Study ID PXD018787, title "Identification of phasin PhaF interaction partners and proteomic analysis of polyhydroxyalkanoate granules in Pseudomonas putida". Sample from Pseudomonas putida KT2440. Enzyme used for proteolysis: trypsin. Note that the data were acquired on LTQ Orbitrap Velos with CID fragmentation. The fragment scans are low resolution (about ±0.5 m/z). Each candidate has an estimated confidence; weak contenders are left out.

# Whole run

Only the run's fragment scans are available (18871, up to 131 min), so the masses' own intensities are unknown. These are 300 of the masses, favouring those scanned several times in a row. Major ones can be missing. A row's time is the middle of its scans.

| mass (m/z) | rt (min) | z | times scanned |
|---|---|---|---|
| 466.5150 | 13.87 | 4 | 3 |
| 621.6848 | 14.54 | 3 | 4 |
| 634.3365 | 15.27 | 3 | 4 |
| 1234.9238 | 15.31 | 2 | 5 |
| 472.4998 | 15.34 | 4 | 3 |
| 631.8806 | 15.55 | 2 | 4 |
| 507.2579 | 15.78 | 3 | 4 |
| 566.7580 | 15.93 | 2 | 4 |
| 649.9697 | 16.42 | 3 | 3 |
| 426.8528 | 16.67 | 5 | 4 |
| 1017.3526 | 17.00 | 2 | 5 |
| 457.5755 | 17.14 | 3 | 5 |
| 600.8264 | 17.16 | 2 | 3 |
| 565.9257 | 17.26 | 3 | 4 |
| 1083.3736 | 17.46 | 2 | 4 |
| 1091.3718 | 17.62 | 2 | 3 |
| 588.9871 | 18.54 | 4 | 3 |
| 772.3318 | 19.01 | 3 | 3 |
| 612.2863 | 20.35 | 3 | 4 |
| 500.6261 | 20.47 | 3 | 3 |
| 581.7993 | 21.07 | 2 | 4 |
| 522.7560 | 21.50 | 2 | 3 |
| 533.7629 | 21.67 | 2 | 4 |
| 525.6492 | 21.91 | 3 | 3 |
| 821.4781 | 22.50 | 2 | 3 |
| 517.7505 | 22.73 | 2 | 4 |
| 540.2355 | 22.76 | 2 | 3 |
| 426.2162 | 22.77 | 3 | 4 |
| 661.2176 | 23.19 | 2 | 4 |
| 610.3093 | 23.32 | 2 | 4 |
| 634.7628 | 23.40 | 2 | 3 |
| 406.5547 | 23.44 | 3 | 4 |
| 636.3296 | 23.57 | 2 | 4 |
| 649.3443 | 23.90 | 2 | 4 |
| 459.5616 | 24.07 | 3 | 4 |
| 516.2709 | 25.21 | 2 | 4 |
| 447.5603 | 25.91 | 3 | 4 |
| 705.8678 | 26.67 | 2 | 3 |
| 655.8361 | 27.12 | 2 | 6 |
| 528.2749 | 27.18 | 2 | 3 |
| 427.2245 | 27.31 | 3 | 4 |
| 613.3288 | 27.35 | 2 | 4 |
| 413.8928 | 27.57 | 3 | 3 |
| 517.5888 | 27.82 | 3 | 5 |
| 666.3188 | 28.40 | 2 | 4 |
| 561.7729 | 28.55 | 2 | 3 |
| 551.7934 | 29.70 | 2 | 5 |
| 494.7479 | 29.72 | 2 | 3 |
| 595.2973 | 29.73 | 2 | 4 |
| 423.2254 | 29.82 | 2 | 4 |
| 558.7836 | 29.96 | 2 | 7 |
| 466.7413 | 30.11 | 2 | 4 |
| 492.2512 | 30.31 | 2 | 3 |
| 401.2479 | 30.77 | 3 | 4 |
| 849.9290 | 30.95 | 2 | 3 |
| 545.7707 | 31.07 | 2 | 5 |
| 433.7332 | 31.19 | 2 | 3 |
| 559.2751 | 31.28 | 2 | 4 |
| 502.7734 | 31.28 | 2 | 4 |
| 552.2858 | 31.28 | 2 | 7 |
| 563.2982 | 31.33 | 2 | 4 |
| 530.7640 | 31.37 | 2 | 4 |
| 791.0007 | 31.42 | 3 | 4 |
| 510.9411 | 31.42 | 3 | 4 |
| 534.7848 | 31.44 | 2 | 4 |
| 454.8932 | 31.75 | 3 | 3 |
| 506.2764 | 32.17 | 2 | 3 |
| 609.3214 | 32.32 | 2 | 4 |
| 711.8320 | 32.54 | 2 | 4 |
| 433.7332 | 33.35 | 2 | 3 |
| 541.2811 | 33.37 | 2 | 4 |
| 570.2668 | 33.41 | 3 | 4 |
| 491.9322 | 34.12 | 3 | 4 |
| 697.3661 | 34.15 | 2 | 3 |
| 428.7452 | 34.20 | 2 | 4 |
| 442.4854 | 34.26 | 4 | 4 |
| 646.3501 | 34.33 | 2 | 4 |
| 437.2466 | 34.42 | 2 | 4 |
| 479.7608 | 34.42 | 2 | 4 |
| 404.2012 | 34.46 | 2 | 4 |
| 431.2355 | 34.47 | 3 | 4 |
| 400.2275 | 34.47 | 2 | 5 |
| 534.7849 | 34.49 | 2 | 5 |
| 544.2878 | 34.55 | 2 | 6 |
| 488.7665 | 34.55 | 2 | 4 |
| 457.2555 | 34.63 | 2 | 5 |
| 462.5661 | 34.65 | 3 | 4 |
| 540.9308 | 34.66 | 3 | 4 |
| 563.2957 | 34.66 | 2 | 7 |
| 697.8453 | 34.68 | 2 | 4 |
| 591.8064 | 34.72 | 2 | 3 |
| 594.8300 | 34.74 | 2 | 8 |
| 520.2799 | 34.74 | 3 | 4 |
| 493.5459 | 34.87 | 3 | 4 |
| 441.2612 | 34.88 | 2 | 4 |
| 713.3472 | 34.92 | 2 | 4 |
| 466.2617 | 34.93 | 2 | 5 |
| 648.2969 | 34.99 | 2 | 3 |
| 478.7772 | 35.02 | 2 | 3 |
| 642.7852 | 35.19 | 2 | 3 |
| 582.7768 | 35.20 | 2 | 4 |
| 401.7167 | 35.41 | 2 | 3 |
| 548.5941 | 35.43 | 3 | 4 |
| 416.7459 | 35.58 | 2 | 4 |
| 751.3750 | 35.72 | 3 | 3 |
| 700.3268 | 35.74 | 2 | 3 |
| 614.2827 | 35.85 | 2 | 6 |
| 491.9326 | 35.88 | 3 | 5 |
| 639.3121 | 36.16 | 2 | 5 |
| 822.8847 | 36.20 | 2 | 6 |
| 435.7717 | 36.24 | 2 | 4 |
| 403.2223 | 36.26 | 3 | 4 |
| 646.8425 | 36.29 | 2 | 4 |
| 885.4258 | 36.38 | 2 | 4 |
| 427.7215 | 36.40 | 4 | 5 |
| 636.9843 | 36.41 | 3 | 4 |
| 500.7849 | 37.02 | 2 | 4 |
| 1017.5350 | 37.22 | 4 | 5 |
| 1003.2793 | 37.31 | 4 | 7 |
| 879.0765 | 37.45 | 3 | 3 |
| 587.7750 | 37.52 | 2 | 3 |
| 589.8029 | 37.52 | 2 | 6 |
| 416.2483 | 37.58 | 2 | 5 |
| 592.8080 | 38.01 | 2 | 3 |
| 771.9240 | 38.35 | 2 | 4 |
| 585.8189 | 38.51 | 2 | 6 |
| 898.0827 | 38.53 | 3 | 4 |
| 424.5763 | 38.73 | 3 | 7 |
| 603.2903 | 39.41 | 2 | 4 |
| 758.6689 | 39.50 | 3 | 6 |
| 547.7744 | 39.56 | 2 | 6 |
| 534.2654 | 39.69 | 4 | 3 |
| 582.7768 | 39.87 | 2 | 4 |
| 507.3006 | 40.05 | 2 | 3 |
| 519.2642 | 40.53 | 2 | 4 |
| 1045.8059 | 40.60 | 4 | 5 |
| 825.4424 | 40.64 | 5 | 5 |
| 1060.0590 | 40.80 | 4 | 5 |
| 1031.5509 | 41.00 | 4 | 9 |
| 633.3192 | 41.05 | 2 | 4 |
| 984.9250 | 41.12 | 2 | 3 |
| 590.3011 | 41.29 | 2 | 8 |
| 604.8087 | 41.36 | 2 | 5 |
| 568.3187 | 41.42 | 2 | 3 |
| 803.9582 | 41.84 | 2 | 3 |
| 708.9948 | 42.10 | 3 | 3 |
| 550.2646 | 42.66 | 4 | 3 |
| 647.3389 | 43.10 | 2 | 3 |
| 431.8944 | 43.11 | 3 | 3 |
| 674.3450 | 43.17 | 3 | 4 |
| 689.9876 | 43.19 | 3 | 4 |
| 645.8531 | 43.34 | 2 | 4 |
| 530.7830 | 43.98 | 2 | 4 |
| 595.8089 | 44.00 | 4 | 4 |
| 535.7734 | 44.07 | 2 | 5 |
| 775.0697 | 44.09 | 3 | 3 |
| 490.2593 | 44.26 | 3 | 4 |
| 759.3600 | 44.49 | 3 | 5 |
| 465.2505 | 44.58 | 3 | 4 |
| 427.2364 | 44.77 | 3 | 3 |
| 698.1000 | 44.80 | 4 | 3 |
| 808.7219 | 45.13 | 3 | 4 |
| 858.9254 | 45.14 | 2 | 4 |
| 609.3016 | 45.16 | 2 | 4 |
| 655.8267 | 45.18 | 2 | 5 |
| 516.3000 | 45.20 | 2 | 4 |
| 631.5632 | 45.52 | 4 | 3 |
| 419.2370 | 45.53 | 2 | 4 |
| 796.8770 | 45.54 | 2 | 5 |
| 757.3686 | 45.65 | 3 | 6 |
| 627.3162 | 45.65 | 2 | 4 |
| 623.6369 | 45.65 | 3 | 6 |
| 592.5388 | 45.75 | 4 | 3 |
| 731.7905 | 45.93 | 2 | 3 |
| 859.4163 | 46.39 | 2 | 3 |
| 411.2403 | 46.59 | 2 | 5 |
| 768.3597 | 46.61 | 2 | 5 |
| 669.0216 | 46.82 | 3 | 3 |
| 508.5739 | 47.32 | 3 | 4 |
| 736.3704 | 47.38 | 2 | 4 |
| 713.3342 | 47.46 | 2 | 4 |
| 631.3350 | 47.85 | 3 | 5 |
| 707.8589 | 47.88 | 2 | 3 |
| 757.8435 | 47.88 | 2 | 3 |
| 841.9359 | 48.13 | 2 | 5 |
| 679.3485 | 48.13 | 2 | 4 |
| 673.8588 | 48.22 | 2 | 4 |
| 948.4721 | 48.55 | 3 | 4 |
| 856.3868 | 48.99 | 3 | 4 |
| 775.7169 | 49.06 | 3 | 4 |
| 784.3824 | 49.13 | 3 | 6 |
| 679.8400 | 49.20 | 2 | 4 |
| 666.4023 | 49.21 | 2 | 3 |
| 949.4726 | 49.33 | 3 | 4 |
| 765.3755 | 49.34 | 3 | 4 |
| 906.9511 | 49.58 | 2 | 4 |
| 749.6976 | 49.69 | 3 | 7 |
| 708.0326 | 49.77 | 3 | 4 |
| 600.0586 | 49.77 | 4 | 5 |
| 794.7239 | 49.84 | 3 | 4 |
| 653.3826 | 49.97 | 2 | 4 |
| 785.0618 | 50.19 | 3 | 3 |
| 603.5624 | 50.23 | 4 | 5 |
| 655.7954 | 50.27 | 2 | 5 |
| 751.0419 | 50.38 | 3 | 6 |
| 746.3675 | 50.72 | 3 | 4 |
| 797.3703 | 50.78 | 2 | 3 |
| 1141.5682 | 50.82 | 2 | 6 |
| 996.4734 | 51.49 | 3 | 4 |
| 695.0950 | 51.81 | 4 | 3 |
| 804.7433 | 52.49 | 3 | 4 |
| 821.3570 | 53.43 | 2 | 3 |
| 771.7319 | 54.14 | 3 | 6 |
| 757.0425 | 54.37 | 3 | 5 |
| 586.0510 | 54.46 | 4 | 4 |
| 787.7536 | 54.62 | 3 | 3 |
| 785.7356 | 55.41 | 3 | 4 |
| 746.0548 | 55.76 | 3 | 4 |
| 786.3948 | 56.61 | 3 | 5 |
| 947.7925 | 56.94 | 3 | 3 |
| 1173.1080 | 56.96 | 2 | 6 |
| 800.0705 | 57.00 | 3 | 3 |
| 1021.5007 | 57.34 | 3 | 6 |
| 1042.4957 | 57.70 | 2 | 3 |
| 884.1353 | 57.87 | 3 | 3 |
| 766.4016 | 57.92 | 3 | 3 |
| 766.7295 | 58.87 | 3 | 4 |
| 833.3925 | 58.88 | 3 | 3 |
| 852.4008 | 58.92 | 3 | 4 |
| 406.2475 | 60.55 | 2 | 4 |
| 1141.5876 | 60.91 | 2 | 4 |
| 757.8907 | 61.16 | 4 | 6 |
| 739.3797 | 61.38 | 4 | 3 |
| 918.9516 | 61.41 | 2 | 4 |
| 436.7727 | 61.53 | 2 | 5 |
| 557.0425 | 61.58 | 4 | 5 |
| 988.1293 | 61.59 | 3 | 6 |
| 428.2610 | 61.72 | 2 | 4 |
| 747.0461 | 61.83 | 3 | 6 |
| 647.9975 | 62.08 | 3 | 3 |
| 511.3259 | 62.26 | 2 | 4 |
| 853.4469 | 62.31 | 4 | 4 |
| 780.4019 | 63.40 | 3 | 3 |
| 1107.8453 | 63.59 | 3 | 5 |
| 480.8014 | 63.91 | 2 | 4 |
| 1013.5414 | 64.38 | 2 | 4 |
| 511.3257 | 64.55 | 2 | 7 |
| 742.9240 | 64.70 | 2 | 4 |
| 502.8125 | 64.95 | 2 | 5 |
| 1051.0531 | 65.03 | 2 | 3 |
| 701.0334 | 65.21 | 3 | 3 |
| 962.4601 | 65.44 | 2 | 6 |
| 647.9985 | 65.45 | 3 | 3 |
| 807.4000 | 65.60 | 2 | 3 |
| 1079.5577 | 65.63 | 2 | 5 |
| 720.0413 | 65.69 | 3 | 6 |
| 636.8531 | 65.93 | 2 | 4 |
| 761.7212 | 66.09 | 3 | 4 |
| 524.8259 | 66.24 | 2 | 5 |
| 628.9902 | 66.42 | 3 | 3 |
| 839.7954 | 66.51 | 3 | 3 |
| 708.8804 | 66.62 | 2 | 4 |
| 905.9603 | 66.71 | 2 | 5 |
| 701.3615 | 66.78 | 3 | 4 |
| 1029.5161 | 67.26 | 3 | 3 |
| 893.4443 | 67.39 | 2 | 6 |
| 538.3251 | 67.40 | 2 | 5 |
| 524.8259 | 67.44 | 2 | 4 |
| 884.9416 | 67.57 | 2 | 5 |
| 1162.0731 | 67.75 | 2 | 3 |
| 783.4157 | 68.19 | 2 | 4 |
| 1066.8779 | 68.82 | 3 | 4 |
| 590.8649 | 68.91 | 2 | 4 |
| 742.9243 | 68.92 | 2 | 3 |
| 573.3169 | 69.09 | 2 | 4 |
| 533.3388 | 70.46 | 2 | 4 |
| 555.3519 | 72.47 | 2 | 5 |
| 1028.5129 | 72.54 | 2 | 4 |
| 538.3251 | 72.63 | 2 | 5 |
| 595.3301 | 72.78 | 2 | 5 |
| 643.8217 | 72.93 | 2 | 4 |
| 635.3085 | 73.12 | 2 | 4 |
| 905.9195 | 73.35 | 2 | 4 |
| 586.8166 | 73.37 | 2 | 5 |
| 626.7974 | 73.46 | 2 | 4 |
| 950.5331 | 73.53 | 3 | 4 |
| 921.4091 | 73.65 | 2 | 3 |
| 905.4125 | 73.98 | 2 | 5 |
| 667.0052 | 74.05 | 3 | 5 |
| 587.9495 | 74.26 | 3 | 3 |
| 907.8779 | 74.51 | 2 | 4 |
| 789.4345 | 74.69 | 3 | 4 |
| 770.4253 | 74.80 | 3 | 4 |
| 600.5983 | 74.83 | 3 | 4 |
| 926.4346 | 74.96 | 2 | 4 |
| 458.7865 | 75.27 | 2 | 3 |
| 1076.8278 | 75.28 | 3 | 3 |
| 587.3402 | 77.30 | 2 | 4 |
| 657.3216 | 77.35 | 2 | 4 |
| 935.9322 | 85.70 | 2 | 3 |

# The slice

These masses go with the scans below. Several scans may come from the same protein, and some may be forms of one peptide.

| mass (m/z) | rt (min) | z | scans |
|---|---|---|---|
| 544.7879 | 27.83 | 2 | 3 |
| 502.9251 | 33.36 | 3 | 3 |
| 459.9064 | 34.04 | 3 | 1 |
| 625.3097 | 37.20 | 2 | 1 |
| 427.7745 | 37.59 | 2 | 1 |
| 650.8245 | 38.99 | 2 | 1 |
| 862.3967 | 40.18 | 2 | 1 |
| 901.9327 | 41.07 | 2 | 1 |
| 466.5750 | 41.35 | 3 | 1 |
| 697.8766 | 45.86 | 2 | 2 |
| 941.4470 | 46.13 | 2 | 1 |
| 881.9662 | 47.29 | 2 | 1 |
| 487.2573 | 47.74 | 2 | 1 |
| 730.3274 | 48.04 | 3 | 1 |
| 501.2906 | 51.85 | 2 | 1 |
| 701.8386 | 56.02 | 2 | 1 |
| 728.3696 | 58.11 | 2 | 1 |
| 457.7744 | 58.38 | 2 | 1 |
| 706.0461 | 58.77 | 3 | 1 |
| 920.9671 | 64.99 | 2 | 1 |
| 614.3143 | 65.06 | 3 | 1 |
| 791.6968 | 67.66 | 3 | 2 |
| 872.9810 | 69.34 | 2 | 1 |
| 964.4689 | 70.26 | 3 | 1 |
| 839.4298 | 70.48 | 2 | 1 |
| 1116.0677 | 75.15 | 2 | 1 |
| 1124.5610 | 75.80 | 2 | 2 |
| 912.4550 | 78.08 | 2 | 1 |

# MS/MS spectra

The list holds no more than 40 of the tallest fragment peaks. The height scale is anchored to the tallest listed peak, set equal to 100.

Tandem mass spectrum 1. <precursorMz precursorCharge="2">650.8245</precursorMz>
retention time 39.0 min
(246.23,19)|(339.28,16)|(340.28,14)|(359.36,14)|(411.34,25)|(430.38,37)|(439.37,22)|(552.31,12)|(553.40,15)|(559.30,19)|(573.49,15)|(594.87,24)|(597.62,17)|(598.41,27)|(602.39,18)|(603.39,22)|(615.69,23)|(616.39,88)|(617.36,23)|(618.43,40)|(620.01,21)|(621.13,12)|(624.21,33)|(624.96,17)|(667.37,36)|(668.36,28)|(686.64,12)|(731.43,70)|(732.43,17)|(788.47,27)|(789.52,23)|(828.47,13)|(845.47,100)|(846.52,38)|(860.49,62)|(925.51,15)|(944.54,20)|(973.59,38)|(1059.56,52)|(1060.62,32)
Sequence: QLDVNDGEALAR, confident
Source protein: Oxidoreductase, short-chain dehydrogenase/reductase family (PP_1274, Q88ND8)
Peak identities: 246.23 (y2), 359.36 (y3), 430.38 (y4), 559.30 (y5), 616.39 (y6), 731.43 (y7), 845.47 (y8), 944.54 (y9), 1059.56 (y10), 598.41 (y6-H2O), 828.47 (y8-NH3), 339.28 (b3-H2O), 439.37 (b4-NH3), 552.31 (b5-H2O), 553.40 (b5-NH3), 667.37 (b6-H2O), 925.51 (b9-NH3), 617.36 (y6 isotope), 732.43 (y7 isotope), 846.52 (y8 isotope), 1060.62 (y10 isotope)

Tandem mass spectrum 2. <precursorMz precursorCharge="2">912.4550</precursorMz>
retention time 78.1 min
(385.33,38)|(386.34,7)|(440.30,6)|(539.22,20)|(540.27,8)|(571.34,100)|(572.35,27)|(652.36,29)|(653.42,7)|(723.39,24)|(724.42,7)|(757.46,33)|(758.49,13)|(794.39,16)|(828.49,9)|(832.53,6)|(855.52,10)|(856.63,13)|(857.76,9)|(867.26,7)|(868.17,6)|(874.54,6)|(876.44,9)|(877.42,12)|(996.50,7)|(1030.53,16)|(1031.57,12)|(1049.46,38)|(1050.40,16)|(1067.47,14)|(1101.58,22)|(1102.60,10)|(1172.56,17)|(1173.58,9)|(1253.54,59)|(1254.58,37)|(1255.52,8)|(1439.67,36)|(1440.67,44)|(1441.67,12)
Sequence: [Gln->pyro-Glu]-QAEQVLAADSAWWPLR, confident
Source protein: Oxidoreductase, short-chain dehydrogenase/reductase family (PP_1274, Q88ND8)
Peak identities: 385.33 (y3), 571.34 (y4), 757.46 (y5), 828.49 (y6), 1030.53 (y8), 1101.58 (y9), 1172.56 (y10), 440.30 (b4), 539.22 (b5), 652.36 (b6), 723.39 (b7), 794.39 (b8), 996.50 (b10), 1067.47 (b11), 1253.54 (b12), 1439.67 (b13), 1049.46 (b11-H2O), 386.34 (y3 isotope), 540.27 (b5 isotope), 572.35 (y4 isotope), 653.42 (b6 isotope), 724.42 (b7 isotope), 758.49 (y5 isotope), 1031.57 (y8 isotope), 1050.40 (b11-H2O isotope), 1102.60 (y9 isotope), 1173.58 (y10 isotope), 1254.58 (b12 isotope)

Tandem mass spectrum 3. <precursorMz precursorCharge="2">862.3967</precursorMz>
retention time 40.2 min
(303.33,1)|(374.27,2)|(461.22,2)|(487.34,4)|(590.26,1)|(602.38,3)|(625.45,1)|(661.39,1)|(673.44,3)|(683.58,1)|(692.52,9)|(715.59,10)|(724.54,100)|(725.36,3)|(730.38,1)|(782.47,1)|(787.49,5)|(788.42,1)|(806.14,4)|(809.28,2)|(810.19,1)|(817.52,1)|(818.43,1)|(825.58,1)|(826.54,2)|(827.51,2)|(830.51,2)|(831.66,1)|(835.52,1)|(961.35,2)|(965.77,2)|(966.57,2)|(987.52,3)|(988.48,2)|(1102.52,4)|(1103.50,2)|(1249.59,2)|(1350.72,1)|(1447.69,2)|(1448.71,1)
Sequence: LYPTM[Oxidation]DEANADLAAGR, confident
Source protein: Amino acid ABC transporter, periplasmic binding protein (PP_3593, Q88GX4)
Peak identities: 487.34 (y5), 602.38 (y6), 673.44 (y7), 787.49 (y8), 987.52 (y10), 1102.52 (y11), 1447.69 (y14), 724.54 (y14++), 806.14 (y15++), 715.59 (y14-H2O++), 788.42 (y8 isotope), 988.48 (y10 isotope), 1103.50 (y11 isotope), 1448.71 (y14 isotope)

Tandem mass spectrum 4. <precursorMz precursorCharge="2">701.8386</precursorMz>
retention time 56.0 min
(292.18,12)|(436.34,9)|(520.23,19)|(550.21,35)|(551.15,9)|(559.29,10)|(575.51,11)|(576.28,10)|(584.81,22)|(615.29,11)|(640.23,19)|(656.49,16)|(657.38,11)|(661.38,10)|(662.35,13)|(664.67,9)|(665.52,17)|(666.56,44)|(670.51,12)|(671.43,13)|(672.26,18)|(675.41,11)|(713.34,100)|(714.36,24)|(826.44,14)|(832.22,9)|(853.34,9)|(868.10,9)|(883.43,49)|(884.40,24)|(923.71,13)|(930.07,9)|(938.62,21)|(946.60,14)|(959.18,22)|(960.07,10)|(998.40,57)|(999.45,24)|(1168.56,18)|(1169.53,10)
Sequence: AYGLDGLYNNFR, confident
Source protein: Amino acid transporter, periplasmic amino acid-binding protein (PP_3558, Q88H07)
Peak identities: 436.34 (y3), 550.21 (y4), 713.34 (y5), 826.44 (y6), 883.43 (y7), 998.40 (y8), 1168.56 (y10), 584.81 (y10++), 666.56 (y11++), 292.18 (b3), 520.23 (b5), 853.34 (b8), 559.29 (b6-H2O), 672.26 (b7-H2O), 662.35 (a7), 551.15 (y4 isotope), 714.36 (y5 isotope), 884.40 (y7 isotope), 999.45 (y8 isotope), 1169.53 (y10 isotope)

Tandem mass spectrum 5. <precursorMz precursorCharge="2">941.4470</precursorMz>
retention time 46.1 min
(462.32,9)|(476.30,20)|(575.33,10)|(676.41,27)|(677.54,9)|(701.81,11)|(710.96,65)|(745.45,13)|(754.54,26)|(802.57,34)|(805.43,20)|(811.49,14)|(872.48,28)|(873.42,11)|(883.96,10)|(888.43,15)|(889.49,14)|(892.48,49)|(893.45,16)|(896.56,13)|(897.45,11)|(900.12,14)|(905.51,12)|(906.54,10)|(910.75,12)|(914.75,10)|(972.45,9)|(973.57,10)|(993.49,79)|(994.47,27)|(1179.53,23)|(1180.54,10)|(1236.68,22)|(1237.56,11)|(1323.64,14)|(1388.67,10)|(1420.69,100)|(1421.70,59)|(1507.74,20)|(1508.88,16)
Sequence: FLNSPSGWTSETVNSQK, confident
Source protein: Amino acid transporter, periplasmic amino acid-binding protein (PP_3558, Q88H07)
Peak identities: 476.30 (y4), 575.33 (y5), 676.41 (y6), 805.43 (y7), 892.48 (y8), 993.49 (y9), 1179.53 (y10), 1236.68 (y11), 1323.64 (y12), 1420.69 (y13), 710.96 (y13++), 1507.74 (y14), 754.54 (y14++), 811.49 (y15++), 462.32 (b4), 889.49 (b8), 802.57 (y15-H2O++), 872.48 (b8-NH3), 972.45 (b9-H2O), 973.57 (b9-NH3), 1388.67 (b13-H2O), 677.54 (y6 isotope), 873.42 (b8-NH3 isotope), 893.45 (y8 isotope), 994.47 (y9 isotope), 1180.54 (y10 isotope), 1237.56 (y11 isotope), 1421.70 (y13 isotope), 1508.88 (y14 isotope)

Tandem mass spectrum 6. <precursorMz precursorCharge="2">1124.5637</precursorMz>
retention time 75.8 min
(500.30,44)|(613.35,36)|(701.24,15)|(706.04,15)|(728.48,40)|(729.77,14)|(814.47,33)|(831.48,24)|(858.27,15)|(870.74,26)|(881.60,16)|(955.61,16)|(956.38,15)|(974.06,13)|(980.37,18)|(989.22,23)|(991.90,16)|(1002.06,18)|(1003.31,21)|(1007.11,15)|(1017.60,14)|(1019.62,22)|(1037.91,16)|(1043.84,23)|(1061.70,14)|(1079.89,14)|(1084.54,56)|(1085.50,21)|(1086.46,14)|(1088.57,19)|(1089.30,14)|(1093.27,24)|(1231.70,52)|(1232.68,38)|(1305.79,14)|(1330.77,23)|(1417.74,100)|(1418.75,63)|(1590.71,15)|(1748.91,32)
Sequence: ENYPDLVSVFEQVDLPIDR, fairly confident
Source protein: Amino acid transporter, periplasmic amino acid-binding protein (PP_3558, Q88H07)
Peak identities: 500.30 (y4), 613.35 (y5), 728.48 (y6), 955.61 (y8), 1084.54 (y9), 1231.70 (y10), 1330.77 (y11), 1417.74 (y12), 1003.31 (y17++), 831.48 (b7), 1017.60 (b9), 1748.91 (b15), 814.47 (b7-NH3), 1085.50 (y9 isotope), 1232.68 (y10 isotope), 1418.75 (y12 isotope)

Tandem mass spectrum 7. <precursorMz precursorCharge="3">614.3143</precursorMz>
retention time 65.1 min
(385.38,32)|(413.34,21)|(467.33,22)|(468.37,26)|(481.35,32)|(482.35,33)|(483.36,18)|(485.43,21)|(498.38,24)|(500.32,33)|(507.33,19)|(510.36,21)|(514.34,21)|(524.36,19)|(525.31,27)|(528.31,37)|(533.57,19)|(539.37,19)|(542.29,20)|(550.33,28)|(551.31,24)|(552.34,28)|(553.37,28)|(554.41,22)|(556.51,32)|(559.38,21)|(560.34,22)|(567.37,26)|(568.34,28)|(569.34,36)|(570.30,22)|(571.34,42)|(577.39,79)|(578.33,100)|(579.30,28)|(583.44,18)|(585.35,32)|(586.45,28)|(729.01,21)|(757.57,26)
Compared with scan 2, the neutral mass is about 17.03 Da heavier. Shared peaks include scan 2's y3, y4 and y5. Shifted by that mass: that scan's b5 to 556.51.
Sequence: QAEQVLAADSAWWPLR, fairly confident
Source protein: Oxidoreductase, short-chain dehydrogenase/reductase family (PP_1274, Q88ND8)
Peak identities: 385.38 (y3), 571.34 (y4), 757.57 (y5), 556.51 (b5), 729.01 (b13++), 539.37 (b5-NH3)

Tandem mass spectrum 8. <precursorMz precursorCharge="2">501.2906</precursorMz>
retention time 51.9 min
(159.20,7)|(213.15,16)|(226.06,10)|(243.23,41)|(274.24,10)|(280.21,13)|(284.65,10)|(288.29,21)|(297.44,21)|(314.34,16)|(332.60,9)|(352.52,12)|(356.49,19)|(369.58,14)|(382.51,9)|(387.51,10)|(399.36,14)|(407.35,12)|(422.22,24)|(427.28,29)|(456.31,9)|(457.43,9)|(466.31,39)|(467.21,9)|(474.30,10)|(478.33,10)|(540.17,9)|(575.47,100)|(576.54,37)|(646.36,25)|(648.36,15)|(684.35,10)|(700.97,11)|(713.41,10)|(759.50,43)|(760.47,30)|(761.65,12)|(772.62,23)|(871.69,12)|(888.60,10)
Sequence: LELAPFGVR, confident
Source protein: Oxidoreductase, short-chain dehydrogenase/reductase family (PP_1274, Q88ND8)
Peak identities: 274.24 (y2), 478.33 (y4), 575.47 (y5), 288.29 (y5++), 646.36 (y6), 759.50 (y7), 888.60 (y8), 243.23 (b2), 427.28 (b4), 576.54 (y5 isotope)

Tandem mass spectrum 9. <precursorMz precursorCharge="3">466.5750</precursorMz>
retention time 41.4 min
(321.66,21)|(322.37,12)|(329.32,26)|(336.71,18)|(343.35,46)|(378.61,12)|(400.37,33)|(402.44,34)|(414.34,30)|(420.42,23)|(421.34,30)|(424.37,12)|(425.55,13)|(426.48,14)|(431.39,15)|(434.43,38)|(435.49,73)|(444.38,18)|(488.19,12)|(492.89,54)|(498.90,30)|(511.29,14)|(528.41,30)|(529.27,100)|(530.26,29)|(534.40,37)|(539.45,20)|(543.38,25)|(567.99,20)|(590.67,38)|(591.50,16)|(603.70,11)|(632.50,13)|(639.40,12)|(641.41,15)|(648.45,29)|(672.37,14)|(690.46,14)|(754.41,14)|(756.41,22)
Sequence: ALHTAFDLDAPAR, confident
Source protein: Aspartate kinase (PP_4473, Q88EI9)
Peak identities: 343.35 (y3), 414.34 (y4), 529.27 (y5), 641.41 (b6), 756.41 (b7), 435.49 (b8++), 492.89 (b9++), 528.41 (b10++), 511.29 (y5-H2O), 321.66 (y6++ or b6++), 530.26 (y5 isotope)

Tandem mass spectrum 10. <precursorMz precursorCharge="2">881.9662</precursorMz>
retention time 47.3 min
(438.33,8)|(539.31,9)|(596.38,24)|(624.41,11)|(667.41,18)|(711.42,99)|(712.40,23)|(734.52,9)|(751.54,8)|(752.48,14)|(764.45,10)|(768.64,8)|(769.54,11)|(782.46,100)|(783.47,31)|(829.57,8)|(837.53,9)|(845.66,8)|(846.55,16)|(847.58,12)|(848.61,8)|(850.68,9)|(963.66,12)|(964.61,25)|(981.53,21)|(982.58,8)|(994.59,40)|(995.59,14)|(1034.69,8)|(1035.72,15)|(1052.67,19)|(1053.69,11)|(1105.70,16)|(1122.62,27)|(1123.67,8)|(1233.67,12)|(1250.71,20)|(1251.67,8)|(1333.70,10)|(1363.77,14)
Sequence: LNTALQQIVAN[Deamidated]GTYQK, confident
Source protein: Amino acid ABC transporter, periplasmic binding protein (PP_3593, Q88GX4)
Peak identities: 438.33 (y3), 539.31 (y4), 596.38 (y5), 711.42 (y6), 782.46 (y7), 994.59 (y9), 1122.62 (y10), 1250.71 (y11), 1363.77 (y12), 768.64 (y14++), 769.54 (b7), 981.53 (b9), 1052.67 (b10), 764.45 (y7-H2O), 1233.67 (y11-NH3), 624.41 (b6-NH3), 751.54 (b7-H2O), 752.48 (b7-NH3), 963.66 (b9-H2O), 964.61 (b9-NH3), 1034.69 (b10-H2O), 1035.72 (b10-NH3), 712.40 (y6 isotope), 783.47 (y7 isotope), 982.58 (b9 isotope), 995.59 (y9 isotope), 1053.69 (b10 isotope), 1123.67 (y10 isotope), 1251.67 (y11 isotope)

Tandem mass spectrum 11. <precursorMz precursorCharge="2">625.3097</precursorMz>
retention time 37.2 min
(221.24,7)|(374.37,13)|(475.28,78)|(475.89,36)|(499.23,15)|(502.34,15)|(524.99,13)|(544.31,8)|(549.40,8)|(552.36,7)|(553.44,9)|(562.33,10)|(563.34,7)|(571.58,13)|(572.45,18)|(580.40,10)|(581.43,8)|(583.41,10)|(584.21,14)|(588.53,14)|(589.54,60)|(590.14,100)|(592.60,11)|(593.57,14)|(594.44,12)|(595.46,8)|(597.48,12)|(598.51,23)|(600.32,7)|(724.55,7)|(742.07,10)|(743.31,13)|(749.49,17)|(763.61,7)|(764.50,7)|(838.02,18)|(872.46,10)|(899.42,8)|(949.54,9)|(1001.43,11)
Sequence: TFEEQLQAQR, fairly confident
Source protein: Probable efflux pump outer membrane protein TtgC (ttgC, Q88N32)
Peak identities: 374.37 (y3), 502.34 (y4), 743.31 (y6), 872.46 (y7), 1001.43 (y8), 221.24 (a2)

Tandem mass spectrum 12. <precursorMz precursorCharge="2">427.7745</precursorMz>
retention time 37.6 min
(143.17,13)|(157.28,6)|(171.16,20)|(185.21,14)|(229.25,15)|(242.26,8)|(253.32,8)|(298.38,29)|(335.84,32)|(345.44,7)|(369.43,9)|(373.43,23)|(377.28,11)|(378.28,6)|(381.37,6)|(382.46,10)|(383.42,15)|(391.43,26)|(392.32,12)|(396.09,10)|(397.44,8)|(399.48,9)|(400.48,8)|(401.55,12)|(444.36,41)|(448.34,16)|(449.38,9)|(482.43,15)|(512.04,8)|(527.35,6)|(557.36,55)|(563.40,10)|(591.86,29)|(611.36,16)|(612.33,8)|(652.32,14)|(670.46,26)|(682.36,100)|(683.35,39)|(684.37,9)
Sequence: ALIIAPTR, tentative / ALILAPTR, tentative
These differ only by I and L, which have the same mass.
Source protein: ATP-dependent RNA helicase RhlB (rhlB, Q88NB7)
Peak identities (first sequence): 373.43 (y3), 444.36 (y4), 557.36 (y5), 670.46 (y6), 335.84 (y6++), 185.21 (b2), 298.38 (b3), 482.43 (b5), 383.42 (a4 or y7-H2O++)

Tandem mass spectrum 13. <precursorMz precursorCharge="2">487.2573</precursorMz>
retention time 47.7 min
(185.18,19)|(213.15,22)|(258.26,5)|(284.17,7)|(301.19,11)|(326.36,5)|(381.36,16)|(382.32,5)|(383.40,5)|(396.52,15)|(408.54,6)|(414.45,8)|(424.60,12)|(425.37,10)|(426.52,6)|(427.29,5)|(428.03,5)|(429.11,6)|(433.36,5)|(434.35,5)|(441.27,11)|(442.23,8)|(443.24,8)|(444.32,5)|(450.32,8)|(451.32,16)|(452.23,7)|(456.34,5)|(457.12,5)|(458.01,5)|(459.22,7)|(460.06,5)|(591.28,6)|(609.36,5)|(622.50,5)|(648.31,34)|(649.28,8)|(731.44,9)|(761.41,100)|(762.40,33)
Sequence: IVLGDWDR, tentative
Source protein: UDP-2,3-diacylglucosamine hydrolase (lpxH, Q88IU7), if the peptide is right
Peak identities: 591.28 (y4), 648.31 (y5), 761.41 (y6), 381.36 (y6++), 213.15 (b2), 326.36 (b3), 459.22 (y3-NH3), 185.18 (a2), 649.28 (y5 isotope), 762.40 (y6 isotope)

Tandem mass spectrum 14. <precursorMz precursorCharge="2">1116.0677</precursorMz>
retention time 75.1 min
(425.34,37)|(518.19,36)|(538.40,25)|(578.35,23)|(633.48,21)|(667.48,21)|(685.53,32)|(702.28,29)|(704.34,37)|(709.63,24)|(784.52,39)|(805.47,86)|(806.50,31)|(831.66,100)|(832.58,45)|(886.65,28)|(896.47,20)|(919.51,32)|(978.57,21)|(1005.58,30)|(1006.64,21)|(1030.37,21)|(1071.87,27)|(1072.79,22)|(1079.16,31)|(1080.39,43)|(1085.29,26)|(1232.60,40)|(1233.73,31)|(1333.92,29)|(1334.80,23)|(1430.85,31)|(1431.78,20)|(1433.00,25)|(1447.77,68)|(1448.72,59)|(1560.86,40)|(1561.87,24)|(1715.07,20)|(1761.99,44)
Sequence: GGADAVSLINTINSITSVDLDR, fairly confident
Source protein: dihydrouracil dehydrogenase (NAD(+)) (pydA, Q88FQ0)
Peak identities: 518.19 (y4), 704.34 (y6), 805.47 (y7), 1005.58 (y9), 1232.60 (y11), 1333.92 (y12), 667.48 (y12++), 1447.77 (y13), 1560.86 (y14), 784.52 (b9), 806.50 (y7 isotope), 1006.64 (y9 isotope), 1233.73 (y11 isotope), 1334.80 (y12 isotope), 1448.72 (y13 isotope), 1561.87 (y14 isotope)

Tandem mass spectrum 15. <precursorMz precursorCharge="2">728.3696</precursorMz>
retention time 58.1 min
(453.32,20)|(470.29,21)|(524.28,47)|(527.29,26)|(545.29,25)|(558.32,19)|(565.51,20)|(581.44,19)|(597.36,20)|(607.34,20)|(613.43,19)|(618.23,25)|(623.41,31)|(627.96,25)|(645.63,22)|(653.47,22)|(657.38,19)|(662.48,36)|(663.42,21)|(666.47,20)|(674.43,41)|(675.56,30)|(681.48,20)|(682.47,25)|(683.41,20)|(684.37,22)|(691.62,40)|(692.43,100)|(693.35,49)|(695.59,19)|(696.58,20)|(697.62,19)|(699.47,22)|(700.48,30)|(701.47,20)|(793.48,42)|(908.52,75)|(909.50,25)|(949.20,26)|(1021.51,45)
Sequence: YTGLIDGLVAYDR, fairly confident
Source protein: Alpha-1,4 glucan phosphorylase (glgP, Q88CY8)
Peak identities: 453.32 (y3), 524.28 (y4), 623.41 (y5), 793.48 (y7), 908.52 (y8), 1021.51 (y9), 909.50 (y8 isotope)

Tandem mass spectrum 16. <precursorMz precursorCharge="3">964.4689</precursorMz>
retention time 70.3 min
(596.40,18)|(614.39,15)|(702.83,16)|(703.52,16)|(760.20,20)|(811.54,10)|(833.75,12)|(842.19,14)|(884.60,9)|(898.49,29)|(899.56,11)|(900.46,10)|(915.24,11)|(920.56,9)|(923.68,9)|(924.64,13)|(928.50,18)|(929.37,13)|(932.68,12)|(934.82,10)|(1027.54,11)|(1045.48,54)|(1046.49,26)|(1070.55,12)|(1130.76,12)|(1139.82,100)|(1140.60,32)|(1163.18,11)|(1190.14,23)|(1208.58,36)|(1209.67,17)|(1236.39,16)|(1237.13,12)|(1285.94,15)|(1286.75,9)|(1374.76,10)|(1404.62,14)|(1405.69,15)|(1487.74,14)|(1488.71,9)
Sequence: LVTQATPQQNGSFN[Deamidated]PVYFSDQFVFR, tentative / LVTQATPQQN[Deamidated]GSFNPVYFSDQFVFR, doubtful
Too few site-determining ions to place the modification firmly.
Source protein: DUF1329 domain-containing protein (PP_0766, Q88PT2)
Peak identities (first sequence): 898.49 (y7), 1045.48 (y8), 1208.58 (y9), 1404.62 (y11), 702.83 (y11++), 1139.82 (y19++), 1190.14 (y20++), 614.39 (b6), 1487.74 (b14), 1236.39 (b22++), 1285.94 (b23++), 596.40 (b6-H2O), 811.54 (y6 or a8), 899.56 (y7 isotope), 1046.49 (y8 isotope), 1209.67 (y9 isotope), 1488.71 (b14 isotope)

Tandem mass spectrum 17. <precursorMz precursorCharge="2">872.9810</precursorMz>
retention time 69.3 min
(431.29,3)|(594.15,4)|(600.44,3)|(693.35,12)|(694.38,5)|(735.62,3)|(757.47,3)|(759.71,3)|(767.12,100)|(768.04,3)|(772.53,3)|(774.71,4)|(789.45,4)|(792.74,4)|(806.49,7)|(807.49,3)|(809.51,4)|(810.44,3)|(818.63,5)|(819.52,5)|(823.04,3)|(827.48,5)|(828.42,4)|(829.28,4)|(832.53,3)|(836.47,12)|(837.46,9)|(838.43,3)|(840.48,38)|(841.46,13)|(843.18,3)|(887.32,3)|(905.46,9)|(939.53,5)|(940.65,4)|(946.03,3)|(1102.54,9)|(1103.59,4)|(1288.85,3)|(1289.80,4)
Sequence: LVPFGEYVPLQDVLR, fairly confident
Source protein: Apolipoprotein N-acyltransferase (lnt, Q88DN4)
Peak identities: 840.48 (y7), 939.53 (y8), 1102.54 (y9), 767.12 (y13++), 806.49 (b7), 905.46 (b8), 807.49 (b7 isotope), 841.46 (y7 isotope), 940.65 (y8 isotope), 1103.59 (y9 isotope)

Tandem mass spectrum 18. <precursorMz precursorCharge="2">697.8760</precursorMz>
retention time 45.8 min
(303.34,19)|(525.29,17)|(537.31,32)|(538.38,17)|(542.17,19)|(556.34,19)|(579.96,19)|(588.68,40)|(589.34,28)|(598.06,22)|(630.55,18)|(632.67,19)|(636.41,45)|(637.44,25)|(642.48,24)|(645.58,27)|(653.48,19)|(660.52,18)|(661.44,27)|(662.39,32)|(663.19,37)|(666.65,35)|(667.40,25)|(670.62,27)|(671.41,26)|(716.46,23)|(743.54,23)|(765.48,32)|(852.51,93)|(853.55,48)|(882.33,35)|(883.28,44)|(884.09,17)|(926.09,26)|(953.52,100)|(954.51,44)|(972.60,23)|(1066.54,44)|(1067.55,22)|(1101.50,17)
Sequence: LSQLTSEVNLYK, confident
Source protein: Probable efflux pump outer membrane protein TtgC (ttgC, Q88N32)
Peak identities: 537.31 (y4), 636.41 (y5), 765.48 (y6), 852.51 (y7), 953.52 (y8), 1066.54 (y9), 598.06 (y10++), 972.60 (b9), 525.29 (b5-H2O), 637.44 (y5 isotope), 853.55 (y7 isotope), 954.51 (y8 isotope), 1067.55 (y9 isotope)

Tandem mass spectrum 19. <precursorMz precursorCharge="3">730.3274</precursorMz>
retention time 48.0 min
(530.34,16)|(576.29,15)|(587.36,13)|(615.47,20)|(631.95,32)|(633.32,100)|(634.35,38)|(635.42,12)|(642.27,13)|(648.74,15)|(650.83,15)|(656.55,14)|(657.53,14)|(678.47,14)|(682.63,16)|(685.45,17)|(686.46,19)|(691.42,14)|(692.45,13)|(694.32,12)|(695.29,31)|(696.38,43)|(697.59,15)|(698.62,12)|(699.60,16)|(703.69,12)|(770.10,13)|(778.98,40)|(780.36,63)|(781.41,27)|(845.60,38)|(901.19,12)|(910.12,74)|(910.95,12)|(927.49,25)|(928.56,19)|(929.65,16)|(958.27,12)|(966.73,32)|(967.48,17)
Sequence: GSIIEDC[Carbamidomethyl]TKEEFFGDQSAR, confident
Source protein: Glutamate / aspartate ABC transporter-ATP binding subunit (gltL, Q88NY5)
Peak identities: 576.29 (y5), 633.32 (y6), 780.36 (y7), 927.49 (y8), 845.60 (y14++), 910.12 (y15++), 966.73 (y16++), 631.95 (b11++), 778.98 (b13++), 696.38 (b12-H2O++), 587.36 (a6), 634.35 (y6 isotope), 781.41 (y7 isotope)

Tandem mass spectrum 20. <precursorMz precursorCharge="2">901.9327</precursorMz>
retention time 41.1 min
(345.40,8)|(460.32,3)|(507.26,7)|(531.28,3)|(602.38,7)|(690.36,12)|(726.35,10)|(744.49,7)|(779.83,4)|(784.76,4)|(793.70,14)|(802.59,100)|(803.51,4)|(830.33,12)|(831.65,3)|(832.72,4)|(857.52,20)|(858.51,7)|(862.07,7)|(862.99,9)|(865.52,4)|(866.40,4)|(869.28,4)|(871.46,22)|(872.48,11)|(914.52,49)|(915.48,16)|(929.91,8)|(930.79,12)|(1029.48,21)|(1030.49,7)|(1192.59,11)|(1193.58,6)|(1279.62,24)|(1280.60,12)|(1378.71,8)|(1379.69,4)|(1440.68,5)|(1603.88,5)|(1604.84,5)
Sequence: QAPQVSYDGPGTAADGLR, confident
Source protein: DUF1329 domain-containing protein (PP_0766, Q88PT2)
Peak identities: 345.40 (y3), 460.32 (y4), 531.28 (y5), 602.38 (y6), 857.52 (y9), 914.52 (y10), 1029.48 (y11), 1192.59 (y12), 1279.62 (y13), 1378.71 (y14), 1603.88 (y16), 802.59 (y16++), 793.70 (y16-H2O++), 507.26 (b5-NH3), 871.46 (b8-H2O), 1440.68 (b15-H2O), 858.51 (y9 isotope), 915.48 (y10 isotope), 1030.49 (y11 isotope), 1193.58 (y12 isotope), 1280.60 (y13 isotope), 1379.69 (y14 isotope), 1604.84 (y16 isotope)

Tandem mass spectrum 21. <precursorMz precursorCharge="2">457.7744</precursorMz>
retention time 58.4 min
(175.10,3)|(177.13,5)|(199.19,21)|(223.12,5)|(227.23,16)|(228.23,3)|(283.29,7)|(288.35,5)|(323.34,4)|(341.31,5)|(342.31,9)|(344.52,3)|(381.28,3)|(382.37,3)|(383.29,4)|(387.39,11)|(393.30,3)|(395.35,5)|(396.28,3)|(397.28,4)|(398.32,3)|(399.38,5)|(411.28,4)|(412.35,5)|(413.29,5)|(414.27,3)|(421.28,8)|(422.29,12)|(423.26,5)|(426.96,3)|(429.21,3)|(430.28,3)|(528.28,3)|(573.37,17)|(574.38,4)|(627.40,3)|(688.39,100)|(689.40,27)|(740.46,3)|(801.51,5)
Sequence: LLDWVLR, confident
Source protein: Oxidoreductase, short-chain dehydrogenase/reductase family (PP_1274, Q88ND8)
Peak identities: 175.10 (y1), 288.35 (y2), 387.39 (y3), 573.37 (y4), 688.39 (y5), 801.51 (y6), 227.23 (b2), 342.31 (b3), 528.28 (b4), 627.40 (b5), 740.46 (b6), 199.19 (a2), 574.38 (y4 isotope), 689.40 (y5 isotope)

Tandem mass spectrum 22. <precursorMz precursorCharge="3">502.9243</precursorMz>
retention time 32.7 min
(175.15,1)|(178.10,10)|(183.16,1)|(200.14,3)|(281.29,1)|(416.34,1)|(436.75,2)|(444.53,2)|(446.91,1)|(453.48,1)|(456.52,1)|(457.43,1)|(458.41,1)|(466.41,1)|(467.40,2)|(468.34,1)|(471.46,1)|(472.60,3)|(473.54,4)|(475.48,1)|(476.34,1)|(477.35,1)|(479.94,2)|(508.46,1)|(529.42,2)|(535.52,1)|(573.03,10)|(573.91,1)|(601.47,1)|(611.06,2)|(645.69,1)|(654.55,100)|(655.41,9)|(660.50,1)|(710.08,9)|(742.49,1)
Sequence: AQYEALVE[Carbamidomethyl]TNRR, tentative / AQYE[Carbamidomethyl]ALVETNRR, doubtful
Too few site-determining ions to place the modification firmly.
Peak identities (first sequence): 573.03 (y9++), 654.55 (y10++), 200.14 (b2), 529.42 (y4-NH3)

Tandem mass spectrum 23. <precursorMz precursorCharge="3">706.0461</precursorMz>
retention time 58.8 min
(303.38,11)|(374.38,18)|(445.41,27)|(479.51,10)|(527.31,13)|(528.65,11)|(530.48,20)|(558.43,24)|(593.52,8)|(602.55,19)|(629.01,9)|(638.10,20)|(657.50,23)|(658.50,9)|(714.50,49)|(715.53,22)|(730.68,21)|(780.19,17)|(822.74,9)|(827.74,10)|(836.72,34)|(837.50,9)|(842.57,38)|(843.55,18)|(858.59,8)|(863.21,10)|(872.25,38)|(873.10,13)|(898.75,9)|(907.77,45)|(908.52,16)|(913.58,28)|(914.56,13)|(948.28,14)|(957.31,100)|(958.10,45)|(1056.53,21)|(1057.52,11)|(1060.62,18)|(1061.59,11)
Sequence: ASQDKPTSAAVFAQGVLAAVGK, confident
Source protein: Oxidoreductase, short-chain dehydrogenase/reductase family (PP_1274, Q88ND8)
Peak identities: 303.38 (y3), 374.38 (y4), 445.41 (y5), 558.43 (y6), 657.50 (y7), 714.50 (y8), 842.57 (y9), 913.58 (y10), 1060.62 (y11), 479.51 (b10++), 1056.53 (b11), 602.55 (b12++), 638.10 (b13++), 730.68 (b15++), 780.19 (b16++), 836.72 (b17++), 872.25 (b18++), 907.77 (b19++), 957.31 (b20++), 593.52 (b12-H2O++), 629.01 (b13-H2O++), 863.21 (b18-H2O++), 898.75 (b19-H2O++), 948.28 (b20-H2O++), 658.50 (y7 isotope), 715.53 (y8 isotope), 843.55 (y9 isotope), 914.56 (y10 isotope), 1057.52 (b11 isotope), 1061.59 (y11 isotope)

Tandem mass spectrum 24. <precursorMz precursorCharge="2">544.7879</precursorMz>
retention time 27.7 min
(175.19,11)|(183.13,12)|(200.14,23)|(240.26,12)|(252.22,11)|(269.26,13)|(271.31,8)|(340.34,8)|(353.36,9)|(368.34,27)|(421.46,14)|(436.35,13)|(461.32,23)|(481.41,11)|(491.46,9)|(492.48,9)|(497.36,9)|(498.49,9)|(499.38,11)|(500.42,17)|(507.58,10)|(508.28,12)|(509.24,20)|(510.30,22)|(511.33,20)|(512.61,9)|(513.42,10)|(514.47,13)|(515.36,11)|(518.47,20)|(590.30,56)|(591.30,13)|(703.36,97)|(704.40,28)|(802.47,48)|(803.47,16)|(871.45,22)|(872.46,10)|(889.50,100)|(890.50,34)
Sequence: AQSVLENTAR, confident
Source protein: Aspartate kinase (PP_4473, Q88EI9)
Peak identities: 175.19 (y1), 461.32 (y4), 590.30 (y5), 703.36 (y6), 802.47 (y7), 889.50 (y8), 509.24 (y9++), 200.14 (b2), 499.38 (b5), 871.45 (y8-H2O), 183.13 (b2-NH3), 591.30 (y5 isotope), 704.40 (y6 isotope), 803.47 (y7 isotope), 890.50 (y8 isotope)

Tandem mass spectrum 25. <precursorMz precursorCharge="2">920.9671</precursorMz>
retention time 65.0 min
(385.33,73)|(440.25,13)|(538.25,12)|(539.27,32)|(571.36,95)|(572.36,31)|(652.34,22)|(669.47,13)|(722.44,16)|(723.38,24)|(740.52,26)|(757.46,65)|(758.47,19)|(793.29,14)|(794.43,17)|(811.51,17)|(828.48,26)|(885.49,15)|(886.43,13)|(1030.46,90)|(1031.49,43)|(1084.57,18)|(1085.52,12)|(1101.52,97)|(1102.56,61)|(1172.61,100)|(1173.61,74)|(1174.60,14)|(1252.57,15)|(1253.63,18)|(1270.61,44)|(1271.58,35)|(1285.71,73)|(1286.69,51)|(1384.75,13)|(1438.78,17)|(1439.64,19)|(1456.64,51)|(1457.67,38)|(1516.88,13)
Same neutral mass as scan 7, at another charge and at about the same time. Shared peaks include scan 7's y3, y4 and y5.
Sequence: QAEQVLAADSAWWPLR, confident
Source protein: Oxidoreductase, short-chain dehydrogenase/reductase family (PP_1274, Q88ND8)
Peak identities: 385.33 (y3), 571.36 (y4), 757.46 (y5), 828.48 (y6), 1030.46 (y8), 1101.52 (y9), 1172.61 (y10), 1285.71 (y11), 1384.75 (y12), 669.47 (b6), 740.52 (b7), 811.51 (b8), 1084.57 (b11), 1270.61 (b12), 1456.64 (b13), 440.25 (b4-NH3), 538.25 (b5-H2O), 539.27 (b5-NH3), 652.34 (b6-NH3), 722.44 (b7-H2O), 723.38 (b7-NH3), 794.43 (b8-NH3), 1252.57 (b12-H2O), 1253.63 (b12-NH3), 1438.78 (b13-H2O), 1439.64 (b13-NH3), 572.36 (y4 isotope), 758.47 (y5 isotope), 1031.49 (y8 isotope), 1085.52 (b11 isotope), 1102.56 (y9 isotope), 1173.61 (y10 isotope), 1271.58 (b12 isotope), 1286.69 (y11 isotope), 1457.67 (b13 isotope)

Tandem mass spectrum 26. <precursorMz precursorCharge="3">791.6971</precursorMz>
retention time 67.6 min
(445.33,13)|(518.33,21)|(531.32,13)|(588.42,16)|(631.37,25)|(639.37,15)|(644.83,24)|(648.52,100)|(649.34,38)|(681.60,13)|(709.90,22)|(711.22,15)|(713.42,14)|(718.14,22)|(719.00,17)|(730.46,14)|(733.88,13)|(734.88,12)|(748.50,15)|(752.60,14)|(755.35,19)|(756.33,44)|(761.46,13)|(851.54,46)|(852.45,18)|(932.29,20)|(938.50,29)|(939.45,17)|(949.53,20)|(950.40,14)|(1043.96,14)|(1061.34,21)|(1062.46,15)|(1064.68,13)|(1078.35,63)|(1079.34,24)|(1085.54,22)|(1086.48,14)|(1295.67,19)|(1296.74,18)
Sequence: [Carbamidomethyl]-QC[Carbamidomethyl]C[Carbamidomethyl]ESNLEPLFSGYIETLR, doubtful / QC[Carbamidomethyl]C[Carbamidomethyl]E[Carbamidomethyl]SNLEPLFSGYIETLR, doubtful
Too few site-determining ions to place the modification firmly.
Peak identities (first sequence): 518.33 (y4), 631.37 (y5), 851.54 (y7), 938.50 (y8), 1085.54 (y9), 1295.67 (y11), 648.52 (y11++), 1078.35 (b8), 588.42 (b9++), 644.83 (b10++), 639.37 (y11-H2O++), 932.29 (b7-NH3), 1061.34 (b8-NH3), 852.45 (y7 isotope), 939.45 (y8 isotope), 1062.46 (b8-NH3 isotope), 1079.34 (b8 isotope), 1086.48 (y9 isotope), 1296.74 (y11 isotope)

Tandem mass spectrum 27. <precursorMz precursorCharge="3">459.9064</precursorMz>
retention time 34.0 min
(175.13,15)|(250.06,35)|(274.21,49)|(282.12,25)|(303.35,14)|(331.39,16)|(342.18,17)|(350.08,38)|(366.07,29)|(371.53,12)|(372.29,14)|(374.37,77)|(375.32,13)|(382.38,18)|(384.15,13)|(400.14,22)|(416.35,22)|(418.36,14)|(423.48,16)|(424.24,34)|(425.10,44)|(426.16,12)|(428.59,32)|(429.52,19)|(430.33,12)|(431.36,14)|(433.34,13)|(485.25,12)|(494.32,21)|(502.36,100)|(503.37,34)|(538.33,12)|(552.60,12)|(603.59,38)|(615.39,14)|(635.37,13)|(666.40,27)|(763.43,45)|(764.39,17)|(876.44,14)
Sequence: KTFEEQLQAQR, confident
Source protein: Probable efflux pump outer membrane protein TtgC (ttgC, Q88N32)
Peak identities: 175.13 (y1), 303.35 (y2), 374.37 (y3), 502.36 (y4), 615.39 (y5), 372.29 (y6++), 635.37 (b5), 763.43 (b6), 382.38 (b6++), 876.44 (b7), 538.33 (b9++), 375.32 (y3 isotope), 503.37 (y4 isotope), 764.39 (b6 isotope)

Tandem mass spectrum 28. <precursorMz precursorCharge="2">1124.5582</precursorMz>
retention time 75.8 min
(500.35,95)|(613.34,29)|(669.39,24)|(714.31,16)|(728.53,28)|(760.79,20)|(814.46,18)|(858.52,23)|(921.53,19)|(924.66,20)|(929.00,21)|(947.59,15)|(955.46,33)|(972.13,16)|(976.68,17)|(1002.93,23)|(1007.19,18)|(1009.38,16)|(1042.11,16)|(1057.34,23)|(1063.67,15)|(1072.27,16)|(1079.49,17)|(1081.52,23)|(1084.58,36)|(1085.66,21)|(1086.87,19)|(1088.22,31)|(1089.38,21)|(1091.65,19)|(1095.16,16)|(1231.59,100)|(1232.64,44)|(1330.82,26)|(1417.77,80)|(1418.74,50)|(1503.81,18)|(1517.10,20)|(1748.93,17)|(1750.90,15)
The same precursor as scan 6 and at about the same time. Recurring here: that scan's y5, y6, y8, y9, y10, y11, y12 and y17++.
Sequence: ENYPDLVSVFEQVDLPIDR, confident
Source protein: Amino acid transporter, periplasmic amino acid-binding protein (PP_3558, Q88H07)
Peak identities: 500.35 (y4), 613.34 (y5), 728.53 (y6), 955.46 (y8), 1084.58 (y9), 1231.59 (y10), 1330.82 (y11), 1417.77 (y12), 921.53 (y16++), 1002.93 (y17++), 1748.93 (b15), 714.31 (b6-H2O), 814.46 (b7-NH3), 1503.81 (b13-NH3), 1085.66 (y9 isotope), 1232.64 (y10 isotope), 1418.74 (y12 isotope)

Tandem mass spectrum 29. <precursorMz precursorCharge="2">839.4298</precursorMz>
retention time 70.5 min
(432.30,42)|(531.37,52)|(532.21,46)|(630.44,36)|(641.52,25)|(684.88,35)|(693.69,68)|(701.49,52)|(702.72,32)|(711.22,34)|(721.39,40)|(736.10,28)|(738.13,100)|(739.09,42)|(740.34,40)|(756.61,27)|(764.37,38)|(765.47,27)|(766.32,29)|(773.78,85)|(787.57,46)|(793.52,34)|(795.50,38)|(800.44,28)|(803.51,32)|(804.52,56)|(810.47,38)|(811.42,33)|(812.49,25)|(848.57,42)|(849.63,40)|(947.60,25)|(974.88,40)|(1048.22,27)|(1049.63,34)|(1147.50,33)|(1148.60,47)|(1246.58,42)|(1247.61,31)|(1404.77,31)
Sequence: [Gln->pyro-Glu]-QQFETNVFAVVGVTR, fairly confident
Source protein: Oxidoreductase, short-chain dehydrogenase/reductase family (PP_1274, Q88ND8)
Peak identities: 432.30 (y4), 531.37 (y5), 630.44 (y6), 701.49 (y7), 848.57 (y8), 947.60 (y9), 1147.50 (b10), 1246.58 (b11), 1247.61 (b11 isotope)

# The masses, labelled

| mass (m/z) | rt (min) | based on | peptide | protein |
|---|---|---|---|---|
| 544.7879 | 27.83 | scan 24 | AQSVLENTAR | PP_4473 |
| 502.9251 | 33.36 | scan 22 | AQYEALVE[Carbamidomethyl]TNRR (uncertain) | - |
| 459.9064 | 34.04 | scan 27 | KTFEEQLQAQR | ttgC |
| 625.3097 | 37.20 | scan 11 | TFEEQLQAQR | ttgC |
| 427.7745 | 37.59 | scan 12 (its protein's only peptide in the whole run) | ALIIAPTR (I or L uncertain) | rhlB (rests on one peptide) |
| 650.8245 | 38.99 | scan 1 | QLDVNDGEALAR | Oxidoreductase, short-chain dehydrogenase/reductase family (Q88ND8) |
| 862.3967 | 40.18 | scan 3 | LYPTM[Oxidation]DEANADLAAGR | Amino acid ABC transporter, periplasmic binding protein (Q88GX4) |
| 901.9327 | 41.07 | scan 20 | QAPQVSYDGPGTAADGLR | DUF1329 domain-containing protein (Q88PT2) |
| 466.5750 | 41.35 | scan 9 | ALHTAFDLDAPAR | PP_4473 |
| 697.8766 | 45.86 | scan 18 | LSQLTSEVNLYK | ttgC |
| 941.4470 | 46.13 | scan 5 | FLNSPSGWTSETVNSQK | Amino acid transporter, periplasmic amino acid-binding protein (Q88H07) |
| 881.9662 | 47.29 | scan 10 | LNTALQQIVAN[Deamidated]GTYQK | Amino acid ABC transporter, periplasmic binding protein (Q88GX4) |
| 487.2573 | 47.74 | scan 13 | IVLGDWDR (uncertain) | lpxH, if the peptide is right |
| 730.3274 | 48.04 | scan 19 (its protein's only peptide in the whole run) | GSIIEDC[Carbamidomethyl]TKEEFFGDQSAR | gltL (rests on one peptide) |
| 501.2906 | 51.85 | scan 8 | LELAPFGVR | Oxidoreductase, short-chain dehydrogenase/reductase family (Q88ND8) |
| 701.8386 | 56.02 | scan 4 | AYGLDGLYNNFR | Amino acid transporter, periplasmic amino acid-binding protein (Q88H07) |
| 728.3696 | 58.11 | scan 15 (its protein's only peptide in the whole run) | YTGLIDGLVAYDR | glgP (rests on one peptide) |
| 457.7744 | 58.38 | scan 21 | LLDWVLR | Oxidoreductase, short-chain dehydrogenase/reductase family (Q88ND8) |
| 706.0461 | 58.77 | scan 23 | ASQDKPTSAAVFAQGVLAAVGK | Oxidoreductase, short-chain dehydrogenase/reductase family (Q88ND8) |
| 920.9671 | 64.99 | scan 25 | QAEQVLAADSAWWPLR | Oxidoreductase, short-chain dehydrogenase/reductase family (Q88ND8) |
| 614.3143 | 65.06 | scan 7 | QAEQVLAADSAWWPLR | Oxidoreductase, short-chain dehydrogenase/reductase family (Q88ND8) |
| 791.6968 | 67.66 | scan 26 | [Carbamidomethyl]-QC[Carbamidomethyl]C[Carbamidomethyl]ESNLEPLFSGYIETLR (only a guess) | - |
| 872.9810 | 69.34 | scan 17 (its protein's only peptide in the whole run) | LVPFGEYVPLQDVLR | lnt (rests on one peptide) |
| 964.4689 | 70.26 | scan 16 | LVTQATPQQNGSFN[Deamidated]PVYFSDQFVFR (site uncertain) | DUF1329 domain-containing protein (Q88PT2) |
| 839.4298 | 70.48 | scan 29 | [Gln->pyro-Glu]-QQFETNVFAVVGVTR | Oxidoreductase, short-chain dehydrogenase/reductase family (Q88ND8) |
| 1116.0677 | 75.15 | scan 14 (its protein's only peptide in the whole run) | GGADAVSLINTINSITSVDLDR | pydA (rests on one peptide) |
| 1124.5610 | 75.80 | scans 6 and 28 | ENYPDLVSVFEQVDLPIDR | Amino acid transporter, periplasmic amino acid-binding protein (Q88H07) |
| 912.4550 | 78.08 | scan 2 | [Gln->pyro-Glu]-QAEQVLAADSAWWPLR | Oxidoreductase, short-chain dehydrogenase/reductase family (Q88ND8) |

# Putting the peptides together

- Scans 1, 2, 7, 8, 21, 23, 25 and 29: 6 peptides of Oxidoreductase, short-chain dehydrogenase/reductase family (PP_1274, Q88ND8). These scans cover residues 50-61, 94-108, 155-163, 183-198, 207-228 and 255-261 of its 270 residues.
- Scans 3 and 10: 2 peptides of Amino acid ABC transporter, periplasmic binding protein (PP_3593, Q88GX4). These scans cover residues 157-172 and 223-238 of its 250 residues.
- Scans 4, 5, 6 and 28: 3 peptides of Amino acid transporter, periplasmic amino acid-binding protein (PP_3558, Q88H07). These scans cover residues 163-179, 182-193 and 274-292 of its 338 residues.
- Scans 9 and 24: 2 peptides of Aspartate kinase (PP_4473, Q88EI9). These scans cover residues 318-327 and 396-408 of its 411 residues.
- Scans 11, 18 and 27: 3 peptides of Probable efflux pump outer membrane protein TtgC (ttgC, Q88N32). These scans cover residues 393-403 and 449-460 of its 484 residues.
- Scans 16 and 20: 2 peptides of DUF1329 domain-containing protein (PP_0766, Q88PT2). These scans cover residues 183-207 and 267-284 of its 454 residues.